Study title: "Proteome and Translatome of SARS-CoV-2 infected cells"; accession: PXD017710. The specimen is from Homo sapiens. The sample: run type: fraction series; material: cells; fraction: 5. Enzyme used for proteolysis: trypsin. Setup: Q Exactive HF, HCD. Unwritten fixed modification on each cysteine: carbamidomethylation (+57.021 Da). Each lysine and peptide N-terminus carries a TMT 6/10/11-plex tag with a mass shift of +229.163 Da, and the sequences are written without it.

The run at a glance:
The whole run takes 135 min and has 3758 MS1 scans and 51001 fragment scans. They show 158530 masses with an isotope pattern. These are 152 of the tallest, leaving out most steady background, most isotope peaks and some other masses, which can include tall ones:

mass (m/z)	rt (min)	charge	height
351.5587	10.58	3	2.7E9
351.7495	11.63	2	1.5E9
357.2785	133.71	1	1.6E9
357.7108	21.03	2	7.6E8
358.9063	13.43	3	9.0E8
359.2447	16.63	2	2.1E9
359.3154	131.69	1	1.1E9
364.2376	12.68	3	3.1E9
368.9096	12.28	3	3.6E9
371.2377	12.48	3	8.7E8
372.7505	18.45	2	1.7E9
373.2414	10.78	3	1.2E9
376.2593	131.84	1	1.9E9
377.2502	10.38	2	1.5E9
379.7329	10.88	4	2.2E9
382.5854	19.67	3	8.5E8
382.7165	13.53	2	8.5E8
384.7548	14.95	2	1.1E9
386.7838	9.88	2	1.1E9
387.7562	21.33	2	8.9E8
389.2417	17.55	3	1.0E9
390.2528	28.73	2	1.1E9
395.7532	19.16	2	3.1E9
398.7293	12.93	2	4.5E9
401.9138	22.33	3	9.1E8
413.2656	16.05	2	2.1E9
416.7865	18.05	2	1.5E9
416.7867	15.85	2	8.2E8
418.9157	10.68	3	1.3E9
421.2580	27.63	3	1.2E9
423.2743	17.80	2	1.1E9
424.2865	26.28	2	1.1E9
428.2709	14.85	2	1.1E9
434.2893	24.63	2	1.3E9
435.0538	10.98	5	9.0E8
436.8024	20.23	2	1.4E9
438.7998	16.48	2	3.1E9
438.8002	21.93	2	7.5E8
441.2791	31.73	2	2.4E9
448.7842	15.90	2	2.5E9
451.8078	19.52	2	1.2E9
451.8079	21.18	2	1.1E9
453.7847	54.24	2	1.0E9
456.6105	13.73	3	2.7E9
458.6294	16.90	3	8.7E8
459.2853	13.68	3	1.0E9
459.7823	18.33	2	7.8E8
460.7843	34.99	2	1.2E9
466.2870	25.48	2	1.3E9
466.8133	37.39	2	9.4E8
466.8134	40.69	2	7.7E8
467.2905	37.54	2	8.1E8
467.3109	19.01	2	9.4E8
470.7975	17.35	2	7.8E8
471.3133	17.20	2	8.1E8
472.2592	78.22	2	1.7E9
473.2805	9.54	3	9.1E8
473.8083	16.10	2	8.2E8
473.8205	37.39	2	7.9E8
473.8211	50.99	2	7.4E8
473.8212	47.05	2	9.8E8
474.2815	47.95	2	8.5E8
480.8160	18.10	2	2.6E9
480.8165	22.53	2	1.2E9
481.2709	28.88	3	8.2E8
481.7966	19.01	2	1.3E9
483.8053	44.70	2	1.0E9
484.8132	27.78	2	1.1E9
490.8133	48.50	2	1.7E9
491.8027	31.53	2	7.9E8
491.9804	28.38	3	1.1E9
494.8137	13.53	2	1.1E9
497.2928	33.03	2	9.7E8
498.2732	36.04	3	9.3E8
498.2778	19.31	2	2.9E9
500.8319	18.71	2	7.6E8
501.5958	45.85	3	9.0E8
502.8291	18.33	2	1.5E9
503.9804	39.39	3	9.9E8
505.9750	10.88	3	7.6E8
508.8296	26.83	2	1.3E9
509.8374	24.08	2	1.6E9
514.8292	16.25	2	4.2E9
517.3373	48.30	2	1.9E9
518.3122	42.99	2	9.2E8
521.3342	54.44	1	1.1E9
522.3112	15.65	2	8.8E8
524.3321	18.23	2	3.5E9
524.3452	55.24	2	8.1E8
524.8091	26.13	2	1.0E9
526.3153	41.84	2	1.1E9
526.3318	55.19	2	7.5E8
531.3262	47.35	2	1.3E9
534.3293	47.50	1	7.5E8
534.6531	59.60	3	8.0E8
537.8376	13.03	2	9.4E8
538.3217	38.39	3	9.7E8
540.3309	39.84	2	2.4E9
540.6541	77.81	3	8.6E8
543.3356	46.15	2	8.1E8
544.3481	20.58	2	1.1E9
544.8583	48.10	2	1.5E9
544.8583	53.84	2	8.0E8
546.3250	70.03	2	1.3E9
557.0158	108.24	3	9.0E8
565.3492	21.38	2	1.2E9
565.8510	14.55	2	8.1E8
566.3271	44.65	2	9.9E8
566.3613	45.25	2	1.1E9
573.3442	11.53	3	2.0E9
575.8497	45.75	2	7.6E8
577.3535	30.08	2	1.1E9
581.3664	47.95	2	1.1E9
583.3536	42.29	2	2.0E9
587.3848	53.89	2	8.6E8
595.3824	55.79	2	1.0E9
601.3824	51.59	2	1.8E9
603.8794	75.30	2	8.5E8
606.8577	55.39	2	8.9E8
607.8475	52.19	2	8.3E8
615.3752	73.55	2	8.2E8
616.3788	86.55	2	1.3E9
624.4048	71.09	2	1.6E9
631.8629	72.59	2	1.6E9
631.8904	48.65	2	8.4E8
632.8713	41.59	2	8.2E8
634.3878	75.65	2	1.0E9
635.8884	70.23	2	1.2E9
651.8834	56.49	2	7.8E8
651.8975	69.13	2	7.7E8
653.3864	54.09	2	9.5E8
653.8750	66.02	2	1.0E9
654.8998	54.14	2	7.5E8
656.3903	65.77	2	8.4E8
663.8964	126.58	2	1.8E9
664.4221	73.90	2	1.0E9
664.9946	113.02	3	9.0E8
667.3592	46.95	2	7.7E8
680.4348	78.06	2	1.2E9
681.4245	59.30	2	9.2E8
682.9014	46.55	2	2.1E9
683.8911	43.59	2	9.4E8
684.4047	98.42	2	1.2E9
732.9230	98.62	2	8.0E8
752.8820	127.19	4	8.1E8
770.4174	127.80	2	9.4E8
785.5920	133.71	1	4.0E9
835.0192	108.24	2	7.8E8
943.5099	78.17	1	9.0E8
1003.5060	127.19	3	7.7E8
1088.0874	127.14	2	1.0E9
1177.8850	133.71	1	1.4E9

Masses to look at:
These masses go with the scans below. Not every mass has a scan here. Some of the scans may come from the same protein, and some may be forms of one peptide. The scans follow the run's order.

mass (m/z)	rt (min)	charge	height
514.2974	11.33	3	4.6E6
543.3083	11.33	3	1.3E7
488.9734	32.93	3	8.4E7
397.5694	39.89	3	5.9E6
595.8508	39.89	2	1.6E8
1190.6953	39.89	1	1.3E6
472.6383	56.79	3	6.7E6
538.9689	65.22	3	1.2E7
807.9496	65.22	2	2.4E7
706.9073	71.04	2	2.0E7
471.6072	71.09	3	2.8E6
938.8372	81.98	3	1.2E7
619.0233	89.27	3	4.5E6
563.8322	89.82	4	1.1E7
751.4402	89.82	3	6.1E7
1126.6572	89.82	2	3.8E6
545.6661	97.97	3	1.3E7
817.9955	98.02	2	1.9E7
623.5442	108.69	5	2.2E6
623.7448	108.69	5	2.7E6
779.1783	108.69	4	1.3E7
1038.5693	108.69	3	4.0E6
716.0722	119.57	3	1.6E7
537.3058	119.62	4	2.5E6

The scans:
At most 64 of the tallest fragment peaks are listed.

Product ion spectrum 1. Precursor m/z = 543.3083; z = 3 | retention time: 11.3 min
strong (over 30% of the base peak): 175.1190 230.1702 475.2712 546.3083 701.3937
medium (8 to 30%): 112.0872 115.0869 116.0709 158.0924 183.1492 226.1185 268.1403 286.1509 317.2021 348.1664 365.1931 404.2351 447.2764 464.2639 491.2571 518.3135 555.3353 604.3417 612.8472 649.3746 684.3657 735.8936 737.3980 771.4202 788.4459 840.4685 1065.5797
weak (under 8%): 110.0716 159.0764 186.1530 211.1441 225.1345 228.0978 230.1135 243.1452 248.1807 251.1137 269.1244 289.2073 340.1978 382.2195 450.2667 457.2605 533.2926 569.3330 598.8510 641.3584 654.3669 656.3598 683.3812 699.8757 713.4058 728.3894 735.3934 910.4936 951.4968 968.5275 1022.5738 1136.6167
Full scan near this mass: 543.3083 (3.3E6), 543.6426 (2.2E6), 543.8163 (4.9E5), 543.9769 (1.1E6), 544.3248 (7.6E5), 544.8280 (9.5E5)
Proposed peptide: SSAAPQRPISTQR (99%)
Matched peaks: 112.0872: imm(R-NH3) | 158.0924: y1-NH3 | 159.0764: internal SA | 175.1190: y1 | 183.1492: internal PI-CO | 211.1441: internal PI | 226.1185: internal PQ | 230.1135: internal TQ | 230.1702: whole tag | 286.1509: y2-NH3 | 289.2073: a1 | 317.2021: b1 | 382.2195: internal PQR | 404.2351: b2 | 447.2764: a3 | 457.2605: b3-H2O | 464.2639: b7++ | 475.2712: b3 | 491.2571: y4 | 518.3135: a4 | 533.2926: y9-NH3++ | 546.3083: b4 | 569.3330: b9++ | 604.3417: y5 | 612.8472: b10++ | 654.3669: b11-H2O++ | 656.3598: y12++ | 683.3812: y6-H2O | 684.3657: y6-NH3 | 701.3937: y6 | 771.4202: b6 | 840.4685: y7-NH3 | 910.4936: b7-NH3 | 968.5275: y8-NH3 | 1065.5797: y9-NH3 | 1136.6167: y10-NH3

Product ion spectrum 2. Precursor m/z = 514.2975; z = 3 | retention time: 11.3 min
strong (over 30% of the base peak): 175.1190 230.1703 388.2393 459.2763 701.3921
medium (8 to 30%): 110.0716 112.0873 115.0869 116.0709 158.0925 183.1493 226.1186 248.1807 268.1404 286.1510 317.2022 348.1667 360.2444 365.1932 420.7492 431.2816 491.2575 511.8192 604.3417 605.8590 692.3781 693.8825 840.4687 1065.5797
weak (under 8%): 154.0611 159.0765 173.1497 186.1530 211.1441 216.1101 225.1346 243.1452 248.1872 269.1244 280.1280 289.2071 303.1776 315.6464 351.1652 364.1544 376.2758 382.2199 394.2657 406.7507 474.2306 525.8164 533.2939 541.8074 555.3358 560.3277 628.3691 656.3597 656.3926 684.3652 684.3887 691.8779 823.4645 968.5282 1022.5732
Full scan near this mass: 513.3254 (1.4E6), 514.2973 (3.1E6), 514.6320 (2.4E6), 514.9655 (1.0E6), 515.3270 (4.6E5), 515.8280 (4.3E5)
Compared with scan 1, this peptide measures about 87.03 Da lighter. The two peak together, so the shorter may have broken off the longer in the ion source. The peaks in common include that scan's b1, y1, y4, y5 and y6. Shifted by that mass, divided by the ion's charge: scan 1's b3 to 388.2393 (b2 here), b4 to 459.2763 (b3 here), b6 to 684.3887 (b5 here), b7++ to 420.7492 (b6++ here), b9++ to 525.8164 (b8++ here).
Proposed peptide: SAAPQRPISTQR (99%)
Matched peaks: 112.0873: imm(R-NH3) | 158.0925: y1-NH3 | 175.1190: y1 | 183.1493: internal PI-CO | 211.1441: internal PI | 226.1186: internal PQ | 230.1703: whole tag | 286.1510: y2-NH3 | 289.2071: a1 | 303.1776: y2 | 317.2022: b1 | 360.2444: a2 | 382.2199: internal PQR | 388.2393: b2 | 420.7492: b6++ | 431.2816: a3 | 459.2763: b3 | 474.2306: y4-NH3 | 491.2575: y4 | 525.8164: b8++ | 533.2939: y9-NH3++ | 541.8074: y9++ | 560.3277: b9-H2O++ | 604.3417: y5 | 656.3926: a5 | 684.3652: y6-NH3 | 684.3887: b5 | 701.3921: y6 | 823.4645: b6-NH3 | 840.4687: y7-NH3 | 968.5282: y8-NH3 | 1065.5797: y9-NH3

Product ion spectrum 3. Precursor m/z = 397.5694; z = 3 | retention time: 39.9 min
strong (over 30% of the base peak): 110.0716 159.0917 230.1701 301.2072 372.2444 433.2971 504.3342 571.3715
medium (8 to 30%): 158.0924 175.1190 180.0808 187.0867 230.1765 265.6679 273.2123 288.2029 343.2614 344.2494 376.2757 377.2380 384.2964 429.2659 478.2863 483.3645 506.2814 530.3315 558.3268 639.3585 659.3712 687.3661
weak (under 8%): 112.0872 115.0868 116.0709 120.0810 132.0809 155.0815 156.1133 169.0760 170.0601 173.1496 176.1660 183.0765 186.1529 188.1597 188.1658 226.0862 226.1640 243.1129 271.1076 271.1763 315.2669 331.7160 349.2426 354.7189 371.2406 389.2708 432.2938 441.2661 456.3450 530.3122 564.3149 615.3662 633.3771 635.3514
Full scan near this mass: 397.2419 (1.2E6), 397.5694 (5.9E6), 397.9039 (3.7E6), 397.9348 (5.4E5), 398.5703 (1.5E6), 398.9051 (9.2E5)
Proposed peptide: AAWEAGK (99%)
Matched peaks: 159.0917: imm(W) | 230.1701: whole tag | 273.2123: a1 | 301.2072: b1 | 344.2494: a2 | 372.2444: b2 | 376.2757: y1 | 433.2971: y2 | 504.3342: y3 | 530.3315: a3 | 558.3268: b3 | 615.3662: y4-H2O | 633.3771: y4 | 659.3712: a4 | 687.3661: b4

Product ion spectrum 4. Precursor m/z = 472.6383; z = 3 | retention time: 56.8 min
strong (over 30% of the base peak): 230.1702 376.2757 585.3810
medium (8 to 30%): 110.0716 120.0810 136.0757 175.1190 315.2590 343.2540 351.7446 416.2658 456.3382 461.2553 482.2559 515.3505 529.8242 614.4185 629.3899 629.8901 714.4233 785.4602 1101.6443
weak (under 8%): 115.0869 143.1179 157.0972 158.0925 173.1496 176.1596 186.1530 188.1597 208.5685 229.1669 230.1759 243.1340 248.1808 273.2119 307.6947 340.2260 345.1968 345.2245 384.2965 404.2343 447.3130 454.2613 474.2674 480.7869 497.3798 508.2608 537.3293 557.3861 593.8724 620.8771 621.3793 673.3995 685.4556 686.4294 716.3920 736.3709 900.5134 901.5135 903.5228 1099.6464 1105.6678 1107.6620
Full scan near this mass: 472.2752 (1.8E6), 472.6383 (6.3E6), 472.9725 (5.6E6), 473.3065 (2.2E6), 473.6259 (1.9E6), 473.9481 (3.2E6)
Proposed peptide: LLEEAVRK (99%)
Matched peaks: 230.1702: whole tag | 315.2590: a1 | 343.2540: b1 | 351.7446: y4++ | 376.2757: y1 | 416.2658: y5++ | 456.3382: b2 | 480.7869: y6++ | 515.3505: y2-NH3 | 537.3293: y7++ | 557.3861: a3 | 585.3810: b3 | 614.4185: y3-NH3 | 685.4556: y4-NH3 | 686.4294: a4 | 714.4233: b4 | 785.4602: b5

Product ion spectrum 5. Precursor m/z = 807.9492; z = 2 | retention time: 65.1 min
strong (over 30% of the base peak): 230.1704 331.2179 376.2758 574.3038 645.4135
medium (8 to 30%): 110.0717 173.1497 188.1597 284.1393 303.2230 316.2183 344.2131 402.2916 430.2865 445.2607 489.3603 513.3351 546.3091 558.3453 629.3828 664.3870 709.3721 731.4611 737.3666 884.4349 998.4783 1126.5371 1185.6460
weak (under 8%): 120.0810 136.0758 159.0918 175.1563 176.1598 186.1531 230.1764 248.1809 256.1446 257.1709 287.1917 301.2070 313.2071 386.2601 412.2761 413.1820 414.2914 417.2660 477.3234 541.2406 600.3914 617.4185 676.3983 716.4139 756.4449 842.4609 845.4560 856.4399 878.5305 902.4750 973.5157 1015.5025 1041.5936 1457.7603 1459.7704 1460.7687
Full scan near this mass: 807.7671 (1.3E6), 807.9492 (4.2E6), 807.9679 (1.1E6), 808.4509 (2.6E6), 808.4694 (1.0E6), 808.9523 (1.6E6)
Proposed peptide: NTEYFNQLK (99%)
Matched peaks: 120.0810: imm(F) | 136.0758: imm(Y) | 230.1704: whole tag | 316.2183: a1 | 344.2131: b1 | 376.2758: y1 | 417.2660: a2 | 445.2607: b2 | 489.3603: y2 | 546.3091: a3 | 574.3038: b3 | 600.3914: y3-NH3 | 617.4185: y3 | 709.3721: a4 | 731.4611: y4 | 737.3666: b4 | 856.4399: a5 | 878.5305: y5 | 884.4349: b5 | 998.4783: b6 | 1041.5936: y6 | 1126.5371: b7

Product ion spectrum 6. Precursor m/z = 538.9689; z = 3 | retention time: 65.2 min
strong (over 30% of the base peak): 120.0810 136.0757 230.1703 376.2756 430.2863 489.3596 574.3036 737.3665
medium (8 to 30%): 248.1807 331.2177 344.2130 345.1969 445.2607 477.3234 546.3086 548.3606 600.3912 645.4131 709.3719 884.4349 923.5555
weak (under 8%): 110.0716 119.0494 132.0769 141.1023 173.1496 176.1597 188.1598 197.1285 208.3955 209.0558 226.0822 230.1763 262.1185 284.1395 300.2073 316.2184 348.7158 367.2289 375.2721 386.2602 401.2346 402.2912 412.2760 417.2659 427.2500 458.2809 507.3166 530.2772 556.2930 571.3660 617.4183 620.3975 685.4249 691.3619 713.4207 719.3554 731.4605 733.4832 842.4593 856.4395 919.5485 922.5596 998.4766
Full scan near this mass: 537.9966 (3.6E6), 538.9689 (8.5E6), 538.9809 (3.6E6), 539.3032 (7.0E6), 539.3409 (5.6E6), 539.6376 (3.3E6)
Same neutral mass as scan 5, in a different charge state and at about the same time. Recurring here: scan 5's b3, b4, b5, b6, y1, y2, y3 and y4.
Proposed peptide: NTEYFNQLK (99%)
Matched peaks: 120.0810: imm(F) | 136.0757: imm(Y) | 230.1703: whole tag | 262.1185: internal FN | 316.2184: a1 | 344.2130: b1 | 376.2756: y1 | 417.2659: a2 | 427.2500: b2-H2O | 445.2607: b2 | 489.3596: y2 | 546.3086: a3 | 556.2930: b3-H2O | 574.3036: b3 | 600.3912: y3-NH3 | 617.4183: y3 | 709.3719: a4 | 719.3554: b4-H2O | 731.4605: y4 | 737.3665: b4 | 856.4395: a5 | 884.4349: b5 | 998.4766: b6

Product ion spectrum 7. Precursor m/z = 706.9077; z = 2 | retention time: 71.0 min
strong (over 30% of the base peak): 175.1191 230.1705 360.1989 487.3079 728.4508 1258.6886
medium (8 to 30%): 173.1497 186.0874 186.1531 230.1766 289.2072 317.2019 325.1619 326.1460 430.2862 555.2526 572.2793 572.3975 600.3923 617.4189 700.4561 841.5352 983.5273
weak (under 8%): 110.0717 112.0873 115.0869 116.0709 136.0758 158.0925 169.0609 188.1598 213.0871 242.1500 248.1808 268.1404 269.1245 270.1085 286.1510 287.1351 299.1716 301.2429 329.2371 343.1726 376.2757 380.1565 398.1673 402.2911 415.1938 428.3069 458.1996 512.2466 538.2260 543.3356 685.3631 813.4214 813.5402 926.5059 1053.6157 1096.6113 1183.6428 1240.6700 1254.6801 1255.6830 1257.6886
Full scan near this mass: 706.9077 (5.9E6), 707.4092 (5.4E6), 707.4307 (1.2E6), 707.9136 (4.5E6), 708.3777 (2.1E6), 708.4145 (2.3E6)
Proposed peptide: SLGLQLPDGQR (99%)
Matched peaks: 112.0873: imm(R-NH3) | 158.0925: y1-NH3 | 175.1191: y1 | 186.0874: internal GQ | 213.0871: internal PD | 230.1705: whole tag | 242.1500: internal LQ | 270.1085: internal PDG | 286.1510: y2-NH3 | 289.2072: a1 | 299.1716: internal GLQ | 317.2019: b1 | 343.1726: y3-NH3 | 360.1989: y3 | 398.1673: internal PDGQ | 402.2911: a2 | 430.2862: b2 | 458.1996: y4-NH3 | 487.3079: b3 | 555.2526: y5-NH3 | 572.2793: y5 | 572.3975: a4 | 600.3923: b4 | 685.3631: y6 | 700.4561: a5 | 728.4508: b5 | 813.4214: y7 | 813.5402: a6 | 841.5352: b6 | 926.5059: y8 | 983.5273: y9 | 1053.6157: b8 | 1096.6113: y10

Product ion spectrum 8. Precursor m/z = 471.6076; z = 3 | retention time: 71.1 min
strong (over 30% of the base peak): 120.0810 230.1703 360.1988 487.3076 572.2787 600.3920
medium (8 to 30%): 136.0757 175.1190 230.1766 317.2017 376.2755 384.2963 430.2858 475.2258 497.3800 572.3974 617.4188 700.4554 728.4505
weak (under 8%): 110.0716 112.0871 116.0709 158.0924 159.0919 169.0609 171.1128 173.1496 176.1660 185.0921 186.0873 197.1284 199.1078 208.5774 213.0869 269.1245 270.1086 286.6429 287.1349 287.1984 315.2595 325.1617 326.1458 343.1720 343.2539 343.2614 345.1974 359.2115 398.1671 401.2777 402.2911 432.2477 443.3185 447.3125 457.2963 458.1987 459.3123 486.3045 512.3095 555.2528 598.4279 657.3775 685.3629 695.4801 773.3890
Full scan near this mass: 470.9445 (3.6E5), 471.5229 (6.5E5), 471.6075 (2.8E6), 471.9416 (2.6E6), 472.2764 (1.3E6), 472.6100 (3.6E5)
Same neutral mass as scan 7, in a different charge state and at about the same time. Recurring here: that scan's b2, b3, b4, b5, y1, y3, y5 and y6.
Proposed peptide: SLGLQLPDGQR (99%)
Matched peaks: 112.0871: imm(R-NH3) | 158.0924: y1-NH3 | 171.1128: internal LG | 175.1190: y1 | 185.0921: internal PD-CO | 186.0873: internal GQ | 213.0869: internal PD | 230.1703: whole tag | 270.1086: internal PDG | 286.6429: y5++ | 317.2017: b1 | 343.1720: y3-NH3 | 360.1988: y3 | 398.1671: internal PDGQ | 402.2911: a2 | 430.2858: b2 | 458.1987: y4-NH3 | 459.3123: a3 | 475.2258: y4 | 487.3076: b3 | 555.2528: y5-NH3 | 572.2787: y5 | 572.3974: a4 | 600.3920: b4 | 685.3629: y6 | 700.4554: a5 | 728.4505: b5

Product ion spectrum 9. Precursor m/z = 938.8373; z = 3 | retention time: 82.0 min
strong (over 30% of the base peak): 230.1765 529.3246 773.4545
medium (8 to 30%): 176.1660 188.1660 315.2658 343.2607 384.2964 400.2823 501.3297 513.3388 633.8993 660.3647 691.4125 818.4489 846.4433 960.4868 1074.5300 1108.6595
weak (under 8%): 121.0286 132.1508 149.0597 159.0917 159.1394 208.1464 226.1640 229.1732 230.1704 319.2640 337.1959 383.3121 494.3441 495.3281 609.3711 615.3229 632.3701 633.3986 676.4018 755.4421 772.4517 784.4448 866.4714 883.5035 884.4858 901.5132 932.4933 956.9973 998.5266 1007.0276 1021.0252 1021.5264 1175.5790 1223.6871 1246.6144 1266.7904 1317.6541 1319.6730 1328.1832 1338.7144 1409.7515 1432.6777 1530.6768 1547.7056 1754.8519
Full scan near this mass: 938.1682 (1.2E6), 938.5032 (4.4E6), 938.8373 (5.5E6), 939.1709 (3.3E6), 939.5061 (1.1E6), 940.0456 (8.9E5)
Proposed peptide: no reliable match

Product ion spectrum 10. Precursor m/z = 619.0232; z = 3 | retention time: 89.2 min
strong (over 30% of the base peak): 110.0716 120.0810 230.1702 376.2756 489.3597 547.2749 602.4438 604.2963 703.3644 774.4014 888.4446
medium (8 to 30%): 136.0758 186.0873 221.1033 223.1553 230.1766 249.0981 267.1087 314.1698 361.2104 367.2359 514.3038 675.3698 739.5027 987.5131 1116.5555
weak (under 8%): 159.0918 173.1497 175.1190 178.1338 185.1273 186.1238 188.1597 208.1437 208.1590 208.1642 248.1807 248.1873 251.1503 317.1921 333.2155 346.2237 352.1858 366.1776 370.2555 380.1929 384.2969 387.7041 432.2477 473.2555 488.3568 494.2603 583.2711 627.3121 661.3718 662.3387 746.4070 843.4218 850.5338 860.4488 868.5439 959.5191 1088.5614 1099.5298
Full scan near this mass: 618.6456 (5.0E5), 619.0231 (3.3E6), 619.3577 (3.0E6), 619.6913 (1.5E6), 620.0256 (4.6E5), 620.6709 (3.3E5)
Proposed peptide: MADGVANVEHILK (99%)
Matched peaks: 110.0716: imm(H) | 186.0873: internal AN | 223.1553: internal HI-CO | 230.1702: whole tag | 249.0981: internal EH-H2O | 251.1503: internal HI | 267.1087: internal EH | 333.2155: a1 | 361.2104: b1 | 366.1776: internal VEH | 370.2555: y4++ | 376.2756: y1 | 380.1929: internal EHI | 432.2477: b2 | 489.3597: y2 | 547.2749: b3 | 602.4438: y3 | 604.2963: b4 | 627.3121: b10++ | 675.3698: a5 | 703.3644: b5 | 739.5027: y4 | 746.4070: a6 | 774.4014: b6 | 850.5338: y5-H2O | 860.4488: a7 | 868.5439: y5 | 888.4446: b7 | 959.5191: a8 | 987.5131: b8 | 1088.5614: a9 | 1099.5298: b9-NH3 | 1116.5555: b9

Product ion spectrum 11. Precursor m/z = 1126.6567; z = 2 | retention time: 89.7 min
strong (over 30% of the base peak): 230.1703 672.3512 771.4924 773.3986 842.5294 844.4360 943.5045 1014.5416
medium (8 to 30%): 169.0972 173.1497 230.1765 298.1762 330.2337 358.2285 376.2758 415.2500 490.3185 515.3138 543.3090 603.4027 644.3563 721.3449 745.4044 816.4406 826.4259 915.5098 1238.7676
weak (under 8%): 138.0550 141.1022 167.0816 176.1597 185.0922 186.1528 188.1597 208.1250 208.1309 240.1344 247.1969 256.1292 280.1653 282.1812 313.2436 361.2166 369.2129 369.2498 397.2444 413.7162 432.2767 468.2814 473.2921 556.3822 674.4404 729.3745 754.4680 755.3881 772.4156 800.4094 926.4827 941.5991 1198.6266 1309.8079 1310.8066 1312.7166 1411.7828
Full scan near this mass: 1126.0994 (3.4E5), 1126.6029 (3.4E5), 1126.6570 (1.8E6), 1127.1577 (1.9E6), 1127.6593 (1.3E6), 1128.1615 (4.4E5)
Proposed peptide: QGQETAVAPSLVAPALNK (99%)
Matched peaks: 141.1022: internal AP-CO | 167.0816: internal PS-H2O | 169.0972: internal AP | 185.0922: internal PS | 230.1703: whole tag | 240.1344: internal APA | 256.1292: internal APS | 280.1653: internal PSL-H2O | 282.1812: internal PAL | 298.1762: internal PSL | 330.2337: a1 | 358.2285: b1 | 369.2129: internal APSL | 376.2758: y1 | 397.2444: internal PSLV | 415.2500: b2 | 468.2814: internal PSLVA | 473.2921: y2-NH3 | 490.3185: y2 | 515.3138: a3 | 543.3090: b3 | 603.4027: y3 | 644.3563: a4 | 672.3512: b4 | 674.4404: y4 | 745.4044: a5 | 754.4680: y5-NH3 | 755.3881: b5-H2O | 771.4924: y5 | 773.3986: b5 | 816.4406: a6 | 826.4259: b6-H2O | 842.5294: y6 | 844.4360: b6 | 915.5098: a7 | 926.4827: b7-NH3 | 941.5991: y7 | 943.5045: b7 | 1014.5416: b8 | 1198.6266: b10 | 1238.7676: y10 | 1309.8079: y11 | 1310.8066: y11 isotope

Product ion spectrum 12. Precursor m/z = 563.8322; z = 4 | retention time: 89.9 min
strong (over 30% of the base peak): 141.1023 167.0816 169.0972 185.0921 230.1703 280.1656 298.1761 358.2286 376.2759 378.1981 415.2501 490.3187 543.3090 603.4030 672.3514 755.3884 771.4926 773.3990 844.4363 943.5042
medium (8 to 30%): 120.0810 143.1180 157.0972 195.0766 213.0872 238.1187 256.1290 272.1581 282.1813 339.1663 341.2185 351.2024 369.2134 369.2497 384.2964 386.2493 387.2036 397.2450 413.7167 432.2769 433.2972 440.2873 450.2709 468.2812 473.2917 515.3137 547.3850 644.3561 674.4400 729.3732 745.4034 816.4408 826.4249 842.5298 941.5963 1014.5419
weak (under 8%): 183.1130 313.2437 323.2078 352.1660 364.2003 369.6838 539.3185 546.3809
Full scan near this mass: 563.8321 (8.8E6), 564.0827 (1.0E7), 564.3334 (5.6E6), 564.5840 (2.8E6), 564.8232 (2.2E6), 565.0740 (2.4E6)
The same neutral mass as scan 11, in a different charge state and at about the same time. Shared peaks include scan 11's b8, y1, y2, y3, y4, y5, y6 and y7.
Proposed peptide: QGQETAVAPSLVAPALNK (99%)
Matched peaks: 141.1023: internal AP-CO | 157.0972: internal PS-CO | 167.0816: internal PS-H2O | 169.0972: internal AP | 185.0921: internal PS | 230.1703: whole tag | 238.1187: internal APS-H2O | 256.1290: internal APS | 272.1581: internal TAV | 280.1656: internal PSL-H2O | 282.1813: internal PAL | 298.1761: internal PSL | 358.2286: b1 | 369.2134: internal APSL | 376.2759: y1 | 386.2493: y5++ | 397.2450: internal PSLV | 415.2501: b2 | 468.2812: internal PSLVA | 473.2917: y2-NH3 | 490.3187: y2 | 515.3137: a3 | 543.3090: b3 | 603.4030: y3 | 644.3561: a4 | 672.3514: b4 | 674.4400: y4 | 745.4034: a5 | 755.3884: b5-H2O | 771.4926: y5 | 773.3990: b5 | 816.4408: a6 | 826.4249: b6-H2O | 842.5298: y6 | 844.4363: b6 | 941.5963: y7 | 943.5042: b7 | 1014.5419: b8

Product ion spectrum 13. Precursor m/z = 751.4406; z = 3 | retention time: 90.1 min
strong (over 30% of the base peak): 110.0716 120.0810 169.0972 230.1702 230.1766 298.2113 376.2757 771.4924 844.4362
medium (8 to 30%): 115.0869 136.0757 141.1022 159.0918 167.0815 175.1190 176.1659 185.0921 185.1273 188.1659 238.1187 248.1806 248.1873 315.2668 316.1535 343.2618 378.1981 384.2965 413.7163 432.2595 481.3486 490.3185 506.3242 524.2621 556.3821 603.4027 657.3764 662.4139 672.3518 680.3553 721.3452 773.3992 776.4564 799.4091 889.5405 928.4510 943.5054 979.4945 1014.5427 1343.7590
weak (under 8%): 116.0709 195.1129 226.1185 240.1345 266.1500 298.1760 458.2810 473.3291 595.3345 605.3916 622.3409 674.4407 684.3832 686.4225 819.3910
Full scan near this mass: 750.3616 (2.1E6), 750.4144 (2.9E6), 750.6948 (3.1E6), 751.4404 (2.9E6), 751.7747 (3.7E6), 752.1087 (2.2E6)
Same neutral mass as scan 12, at another charge and at about the same time. Recurring here: that scan's b6, b7, b8, y1, y2, y3, y4 and y5.
Proposed peptide: QGQETAVAPSLVAPALNK (99%)
Matched peaks: 230.1702: whole tag | 376.2757: y1 | 490.3185: y2 | 603.4027: y3 | 672.3518: b4 | 674.4407: y4 | 771.4924: y5 | 773.3992: b5 | 844.4362: b6 | 943.5054: b7 | 1014.5427: b8

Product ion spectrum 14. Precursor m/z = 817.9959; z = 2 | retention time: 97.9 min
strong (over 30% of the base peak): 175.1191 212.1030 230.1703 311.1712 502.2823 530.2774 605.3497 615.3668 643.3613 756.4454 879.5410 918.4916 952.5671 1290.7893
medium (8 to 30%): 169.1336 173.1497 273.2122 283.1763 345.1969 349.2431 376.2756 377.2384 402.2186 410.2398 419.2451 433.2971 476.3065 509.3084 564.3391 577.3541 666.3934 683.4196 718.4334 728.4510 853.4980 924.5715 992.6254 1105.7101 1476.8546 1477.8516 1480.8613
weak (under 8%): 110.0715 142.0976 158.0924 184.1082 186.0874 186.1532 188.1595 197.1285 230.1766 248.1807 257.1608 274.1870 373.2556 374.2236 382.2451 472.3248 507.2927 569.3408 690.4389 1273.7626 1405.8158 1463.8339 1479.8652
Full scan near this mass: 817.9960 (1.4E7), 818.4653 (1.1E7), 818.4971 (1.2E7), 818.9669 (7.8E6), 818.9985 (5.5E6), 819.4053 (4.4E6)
Proposed peptide: DGQILPVPNVVVR (99%)
Matched peaks: 158.0924: y1-NH3 | 169.1336: internal PV-CO | 175.1191: y1 | 184.1082: internal PN-CO | 186.0874: internal GQ | 197.1285: internal PV | 212.1030: internal PN | 230.1703: whole tag | 257.1608: y2-NH3 | 274.1870: y2 | 311.1712: internal VPN | 345.1969: b1 | 373.2556: y3 | 374.2236: a2 | 402.2186: b2 | 410.2398: internal VPNV | 472.3248: y4 | 502.2823: a3 | 507.2927: internal PVPNV | 509.3084: internal PNVVV | 530.2774: b3 | 569.3408: y5-NH3 | 615.3668: a4 | 643.3613: b4 | 666.3934: y6-NH3 | 683.4196: y6 | 728.4510: a5 | 756.4454: b5 | 853.4980: b6 | 879.5410: y8 | 924.5715: a7 | 952.5671: b7 | 992.6254: y9 | 1105.7101: y10 | 1273.7626: y12-NH3 | 1290.7893: y12

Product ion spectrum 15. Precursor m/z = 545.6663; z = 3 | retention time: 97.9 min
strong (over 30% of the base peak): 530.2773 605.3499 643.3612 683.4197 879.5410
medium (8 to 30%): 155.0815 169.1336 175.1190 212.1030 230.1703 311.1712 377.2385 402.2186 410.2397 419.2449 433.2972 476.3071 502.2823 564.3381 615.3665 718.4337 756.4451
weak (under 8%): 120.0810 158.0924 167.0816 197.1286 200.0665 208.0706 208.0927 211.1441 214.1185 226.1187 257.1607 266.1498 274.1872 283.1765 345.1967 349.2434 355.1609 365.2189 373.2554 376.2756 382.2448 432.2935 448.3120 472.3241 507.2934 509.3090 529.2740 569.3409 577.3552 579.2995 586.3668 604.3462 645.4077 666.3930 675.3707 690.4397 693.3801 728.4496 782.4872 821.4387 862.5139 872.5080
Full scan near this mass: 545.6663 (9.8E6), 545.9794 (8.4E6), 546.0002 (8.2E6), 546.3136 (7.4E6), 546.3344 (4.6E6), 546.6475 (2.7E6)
Same neutral mass as scan 14, in a different charge state and at about the same time. Recurring here: that scan's b4, b5, y1, y2, y3, y4, y6 and y8.
Proposed peptide: DGQILPVPNVVVR (99%)
Matched peaks: 158.0924: y1-NH3 | 169.1336: internal PV-CO | 175.1190: y1 | 197.1286: internal PV | 211.1441: internal LP | 212.1030: internal PN | 214.1185: internal NV | 230.1703: whole tag | 257.1607: y2-NH3 | 274.1872: y2 | 311.1712: internal VPN | 345.1967: b1 | 373.2554: y3 | 402.2186: b2 | 410.2397: internal VPNV | 472.3241: y4 | 502.2823: a3 | 507.2934: internal PVPNV | 509.3090: internal PNVVV | 530.2773: b3 | 569.3409: y5-NH3 | 586.3668: y5 | 615.3665: a4 | 643.3612: b4 | 666.3930: y6-NH3 | 683.4197: y6 | 728.4496: a5 | 756.4451: b5 | 782.4872: y7 | 862.5139: y8-NH3 | 879.5410: y8

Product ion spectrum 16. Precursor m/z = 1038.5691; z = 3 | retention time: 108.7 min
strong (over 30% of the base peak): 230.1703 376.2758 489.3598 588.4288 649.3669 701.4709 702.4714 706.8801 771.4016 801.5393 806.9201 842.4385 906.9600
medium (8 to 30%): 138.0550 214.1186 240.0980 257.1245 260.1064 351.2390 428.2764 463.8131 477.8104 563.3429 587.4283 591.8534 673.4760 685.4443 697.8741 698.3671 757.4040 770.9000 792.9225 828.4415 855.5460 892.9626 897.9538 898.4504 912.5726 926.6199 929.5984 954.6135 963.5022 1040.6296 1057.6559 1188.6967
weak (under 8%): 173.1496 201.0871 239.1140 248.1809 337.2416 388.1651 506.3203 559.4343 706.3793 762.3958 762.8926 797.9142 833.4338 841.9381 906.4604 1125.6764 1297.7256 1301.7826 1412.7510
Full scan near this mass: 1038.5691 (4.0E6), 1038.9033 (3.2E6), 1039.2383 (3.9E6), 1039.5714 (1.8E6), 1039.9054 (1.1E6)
Proposed peptide: KNPGVGNGDDEAAELMQQVNVLK (99%)
Matched peaks: 201.0871: internal EA | 214.1186: internal VN | 230.1703: whole tag | 257.1245: internal QQ | 260.1064: internal MQ | 351.2390: b2++ | 376.2758: y1 | 388.1651: internal MQQ | 428.2764: b4++ | 477.8104: b5++ | 489.3598: y2 | 506.3203: b6++ | 559.4343: a1 | 563.3429: b7++ | 587.4283: b1 | 588.4288: y3 | 591.8534: b8++ | 649.3669: b9++ | 673.4760: a2 | 685.4443: y4-NH3 | 697.8741: b10-H2O++ | 698.3671: b10-NH3++ | 701.4709: b2 | 702.4714: y4 | 706.8801: b10++ | 762.3958: b11-H2O++ | 762.8926: b11-NH3++ | 771.4016: b11++ | 797.9142: b12-H2O++ | 801.5393: y5 | 806.9201: b12++ | 833.4338: b13-H2O++ | 842.4385: b13++ | 855.5460: b4 | 897.9538: b14-H2O++ | 898.4504: b14-NH3++ | 906.9600: b14++ | 912.5726: y6-NH3 | 926.6199: a5 | 929.5984: y6 | 954.6135: b5 | 963.5022: b15++ | 1040.6296: y7-NH3 | 1057.6559: y7 | 1125.6764: b7 | 1188.6967: y8 | 1297.7256: b9 | 1301.7826: y9 | 1412.7510: b10

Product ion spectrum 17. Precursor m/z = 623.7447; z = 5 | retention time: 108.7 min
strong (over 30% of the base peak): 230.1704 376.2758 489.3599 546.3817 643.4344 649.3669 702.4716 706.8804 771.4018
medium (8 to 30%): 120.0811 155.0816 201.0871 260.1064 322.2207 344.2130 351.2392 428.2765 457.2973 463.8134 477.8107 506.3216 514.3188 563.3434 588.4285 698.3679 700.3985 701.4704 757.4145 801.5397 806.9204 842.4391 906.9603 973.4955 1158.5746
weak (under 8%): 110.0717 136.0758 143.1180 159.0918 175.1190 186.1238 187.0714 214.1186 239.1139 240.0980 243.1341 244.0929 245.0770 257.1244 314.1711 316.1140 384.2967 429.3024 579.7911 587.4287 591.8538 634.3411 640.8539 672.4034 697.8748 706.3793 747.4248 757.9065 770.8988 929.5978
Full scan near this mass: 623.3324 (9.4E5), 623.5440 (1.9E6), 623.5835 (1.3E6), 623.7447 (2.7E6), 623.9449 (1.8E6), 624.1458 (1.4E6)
Proposed peptide: KNPGVGNGDDEAAELMQQVNVLK at M+1 (99%)
Matched peaks: 155.0816: internal PG | 186.1238: internal VN-CO | 201.0871: internal EA | 214.1186: internal VN | 230.1704: whole tag | 243.1341: internal EL | 245.0770: internal DE | 257.1244: internal QQ | 260.1064: internal MQ | 314.1711: internal AEL | 316.1140: internal DEA | 351.2392: b2++ | 376.2758: y1 | 428.2765: b4++ | 477.8107: b5++ | 489.3599: y2 | 506.3216: b6++ | 563.3434: b7++ | 587.4287: b1 | 588.4285: y3 | 591.8538: b8++ | 640.8539: b9-NH3++ | 649.3669: b9++ | 697.8748: b10-H2O++ | 698.3679: b10-NH3++ | 701.4704: b2 | 702.4716: y4 | 706.8804: b10++ | 771.4018: b11++ | 801.5397: y5 | 806.9204: b12++ | 842.4391: b13++ | 906.9603: b14++ | 929.5978: y6

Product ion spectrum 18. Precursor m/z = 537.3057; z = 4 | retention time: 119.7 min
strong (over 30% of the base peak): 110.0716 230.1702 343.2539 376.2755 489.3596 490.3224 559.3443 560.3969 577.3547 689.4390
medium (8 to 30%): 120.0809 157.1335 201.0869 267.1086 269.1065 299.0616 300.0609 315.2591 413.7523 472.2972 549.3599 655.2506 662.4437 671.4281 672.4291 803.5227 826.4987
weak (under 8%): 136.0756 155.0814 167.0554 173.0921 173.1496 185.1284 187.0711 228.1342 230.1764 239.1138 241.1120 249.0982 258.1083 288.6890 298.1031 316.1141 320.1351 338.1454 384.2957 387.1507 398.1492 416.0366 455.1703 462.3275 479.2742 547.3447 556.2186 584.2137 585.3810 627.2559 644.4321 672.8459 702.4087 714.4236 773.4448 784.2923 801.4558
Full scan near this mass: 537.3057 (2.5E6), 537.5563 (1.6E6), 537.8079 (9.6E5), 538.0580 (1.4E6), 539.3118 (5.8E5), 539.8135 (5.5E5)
Proposed peptide: IFSIIAEGEMHEAIK (99%)
Matched peaks: 110.0716: imm(H) | 120.0809: imm(F) | 157.1335: internal IA-CO | 173.0921: internal AE-CO | 185.1284: internal IA | 187.0711: internal EG | 201.0869: internal AE | 230.1702: whole tag | 239.1138: internal HE-CO | 241.1120: internal MH-CO | 249.0982: internal HE-H2O | 258.1083: internal AEG | 267.1086: internal HE | 269.1065: internal MH | 298.1031: internal EGE-H2O | 315.2591: a1 | 316.1141: internal EGE | 320.1351: internal HEA-H2O | 338.1454: internal HEA | 343.2539: b1 | 376.2755: y1 | 387.1507: internal AEGE | 398.1492: internal EMH | 413.7523: y5++ | 455.1703: internal GEMH | 462.3275: a2 | 479.2742: y6++ | 489.3596: y2 | 490.3224: b2 | 549.3599: a3 | 559.3443: b3-H2O | 560.3969: y3 | 577.3547: b3 | 671.4281: y4-H2O | 672.4291: b4-H2O | 689.4390: y4 | 803.5227: b5 | 826.4987: y5

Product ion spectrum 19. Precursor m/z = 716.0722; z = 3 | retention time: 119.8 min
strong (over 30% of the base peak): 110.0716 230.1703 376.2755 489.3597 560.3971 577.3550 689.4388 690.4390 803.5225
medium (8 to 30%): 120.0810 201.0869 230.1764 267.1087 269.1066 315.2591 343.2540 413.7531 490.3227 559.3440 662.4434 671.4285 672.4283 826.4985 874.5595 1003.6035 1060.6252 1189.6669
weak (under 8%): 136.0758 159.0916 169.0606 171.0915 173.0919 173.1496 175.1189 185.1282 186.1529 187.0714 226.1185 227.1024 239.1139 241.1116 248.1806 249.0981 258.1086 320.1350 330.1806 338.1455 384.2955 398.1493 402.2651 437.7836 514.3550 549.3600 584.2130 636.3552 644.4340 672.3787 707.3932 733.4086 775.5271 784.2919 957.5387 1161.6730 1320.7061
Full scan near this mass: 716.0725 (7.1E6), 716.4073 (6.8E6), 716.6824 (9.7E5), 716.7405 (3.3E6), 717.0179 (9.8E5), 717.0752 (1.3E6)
Same neutral mass as scan 18, at another charge and at about the same time. Shared peaks include that scan's b3, b5, y1, y2, y3, y4, y5 and y5++.
Proposed peptide: IFSIIAEGEMHEAIK (99%)
Matched peaks: 110.0716: imm(H) | 120.0810: imm(F) | 169.0606: internal EG-H2O | 173.0919: internal AE-CO | 185.1282: internal IA | 187.0714: internal EG | 201.0869: internal AE | 230.1703: whole tag | 239.1139: internal HE-CO | 241.1116: internal MH-CO | 249.0981: internal HE-H2O | 258.1086: internal AEG | 267.1087: internal HE | 269.1066: internal MH | 315.2591: a1 | 320.1350: internal HEA-H2O | 338.1455: internal HEA | 343.2540: b1 | 376.2755: y1 | 398.1493: internal EMH | 413.7531: y5++ | 489.3597: y2 | 490.3227: b2 | 549.3600: a3 | 559.3440: b3-H2O | 560.3971: y3 | 577.3550: b3 | 662.4434: a4 | 671.4285: y4-H2O | 672.4283: b4-H2O | 689.4388: y4 | 690.4390: b4 | 775.5271: a5 | 803.5225: b5 | 826.4985: y5 | 874.5595: b6 | 957.5387: y6 | 1003.6035: b7 | 1060.6252: b8 | 1161.6730: a9 | 1189.6669: b9 | 1320.7061: b10

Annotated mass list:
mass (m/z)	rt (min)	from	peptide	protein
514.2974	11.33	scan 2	SAAPQRPISTQR	MAPRE1
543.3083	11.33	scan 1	SSAAPQRPISTQR	MAPRE1
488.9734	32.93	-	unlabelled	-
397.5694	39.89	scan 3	AAWEAGK	ACAT1
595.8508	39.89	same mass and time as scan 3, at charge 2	AAWEAGK	ACAT1
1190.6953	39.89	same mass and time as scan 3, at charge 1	AAWEAGK	ACAT1
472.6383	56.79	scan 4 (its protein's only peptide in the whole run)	LLEEAVRK	LSR (rests on one peptide)
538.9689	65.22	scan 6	NTEYFNQLK	NT5C3A
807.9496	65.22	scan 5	NTEYFNQLK	NT5C3A
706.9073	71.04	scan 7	SLGLQLPDGQR	PFAS
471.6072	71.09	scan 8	SLGLQLPDGQR	PFAS
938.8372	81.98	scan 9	unlabelled	-
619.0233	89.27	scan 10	MADGVANVEHILK	NT5C3A
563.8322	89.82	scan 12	QGQETAVAPSLVAPALNK	MAPRE1
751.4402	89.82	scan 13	QGQETAVAPSLVAPALNK	MAPRE1
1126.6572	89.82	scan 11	QGQETAVAPSLVAPALNK	MAPRE1
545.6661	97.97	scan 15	DGQILPVPNVVVR	RCC2
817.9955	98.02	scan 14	DGQILPVPNVVVR	RCC2
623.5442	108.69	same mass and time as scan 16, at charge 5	KNPGVGNGDDEAAELMQQVNVLK	MAPRE1
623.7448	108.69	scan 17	KNPGVGNGDDEAAELMQQVNVLK at M+1	MAPRE1
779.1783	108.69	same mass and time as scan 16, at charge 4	KNPGVGNGDDEAAELMQQVNVLK	MAPRE1
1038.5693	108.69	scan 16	KNPGVGNGDDEAAELMQQVNVLK	MAPRE1
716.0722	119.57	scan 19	IFSIIAEGEMHEAIK	IPO5
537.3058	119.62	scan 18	IFSIIAEGEMHEAIK	IPO5

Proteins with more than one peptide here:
- Scans 1, 2, 11, 12, 13, 16 and 17: 4 peptides of Microtubule-associated protein RP/EB family member 1 (MAPRE1, Q15691). These scans cover residues 131-148, 156-168 and 182-204 of its 268 residues.
- Scans 5, 6 and 10: 2 peptides of Cytosolic 5'-nucleotidase 3A (NT5C3A, Q9H0P0). These scans cover residues 259-267 and 284-296 of its 336 residues.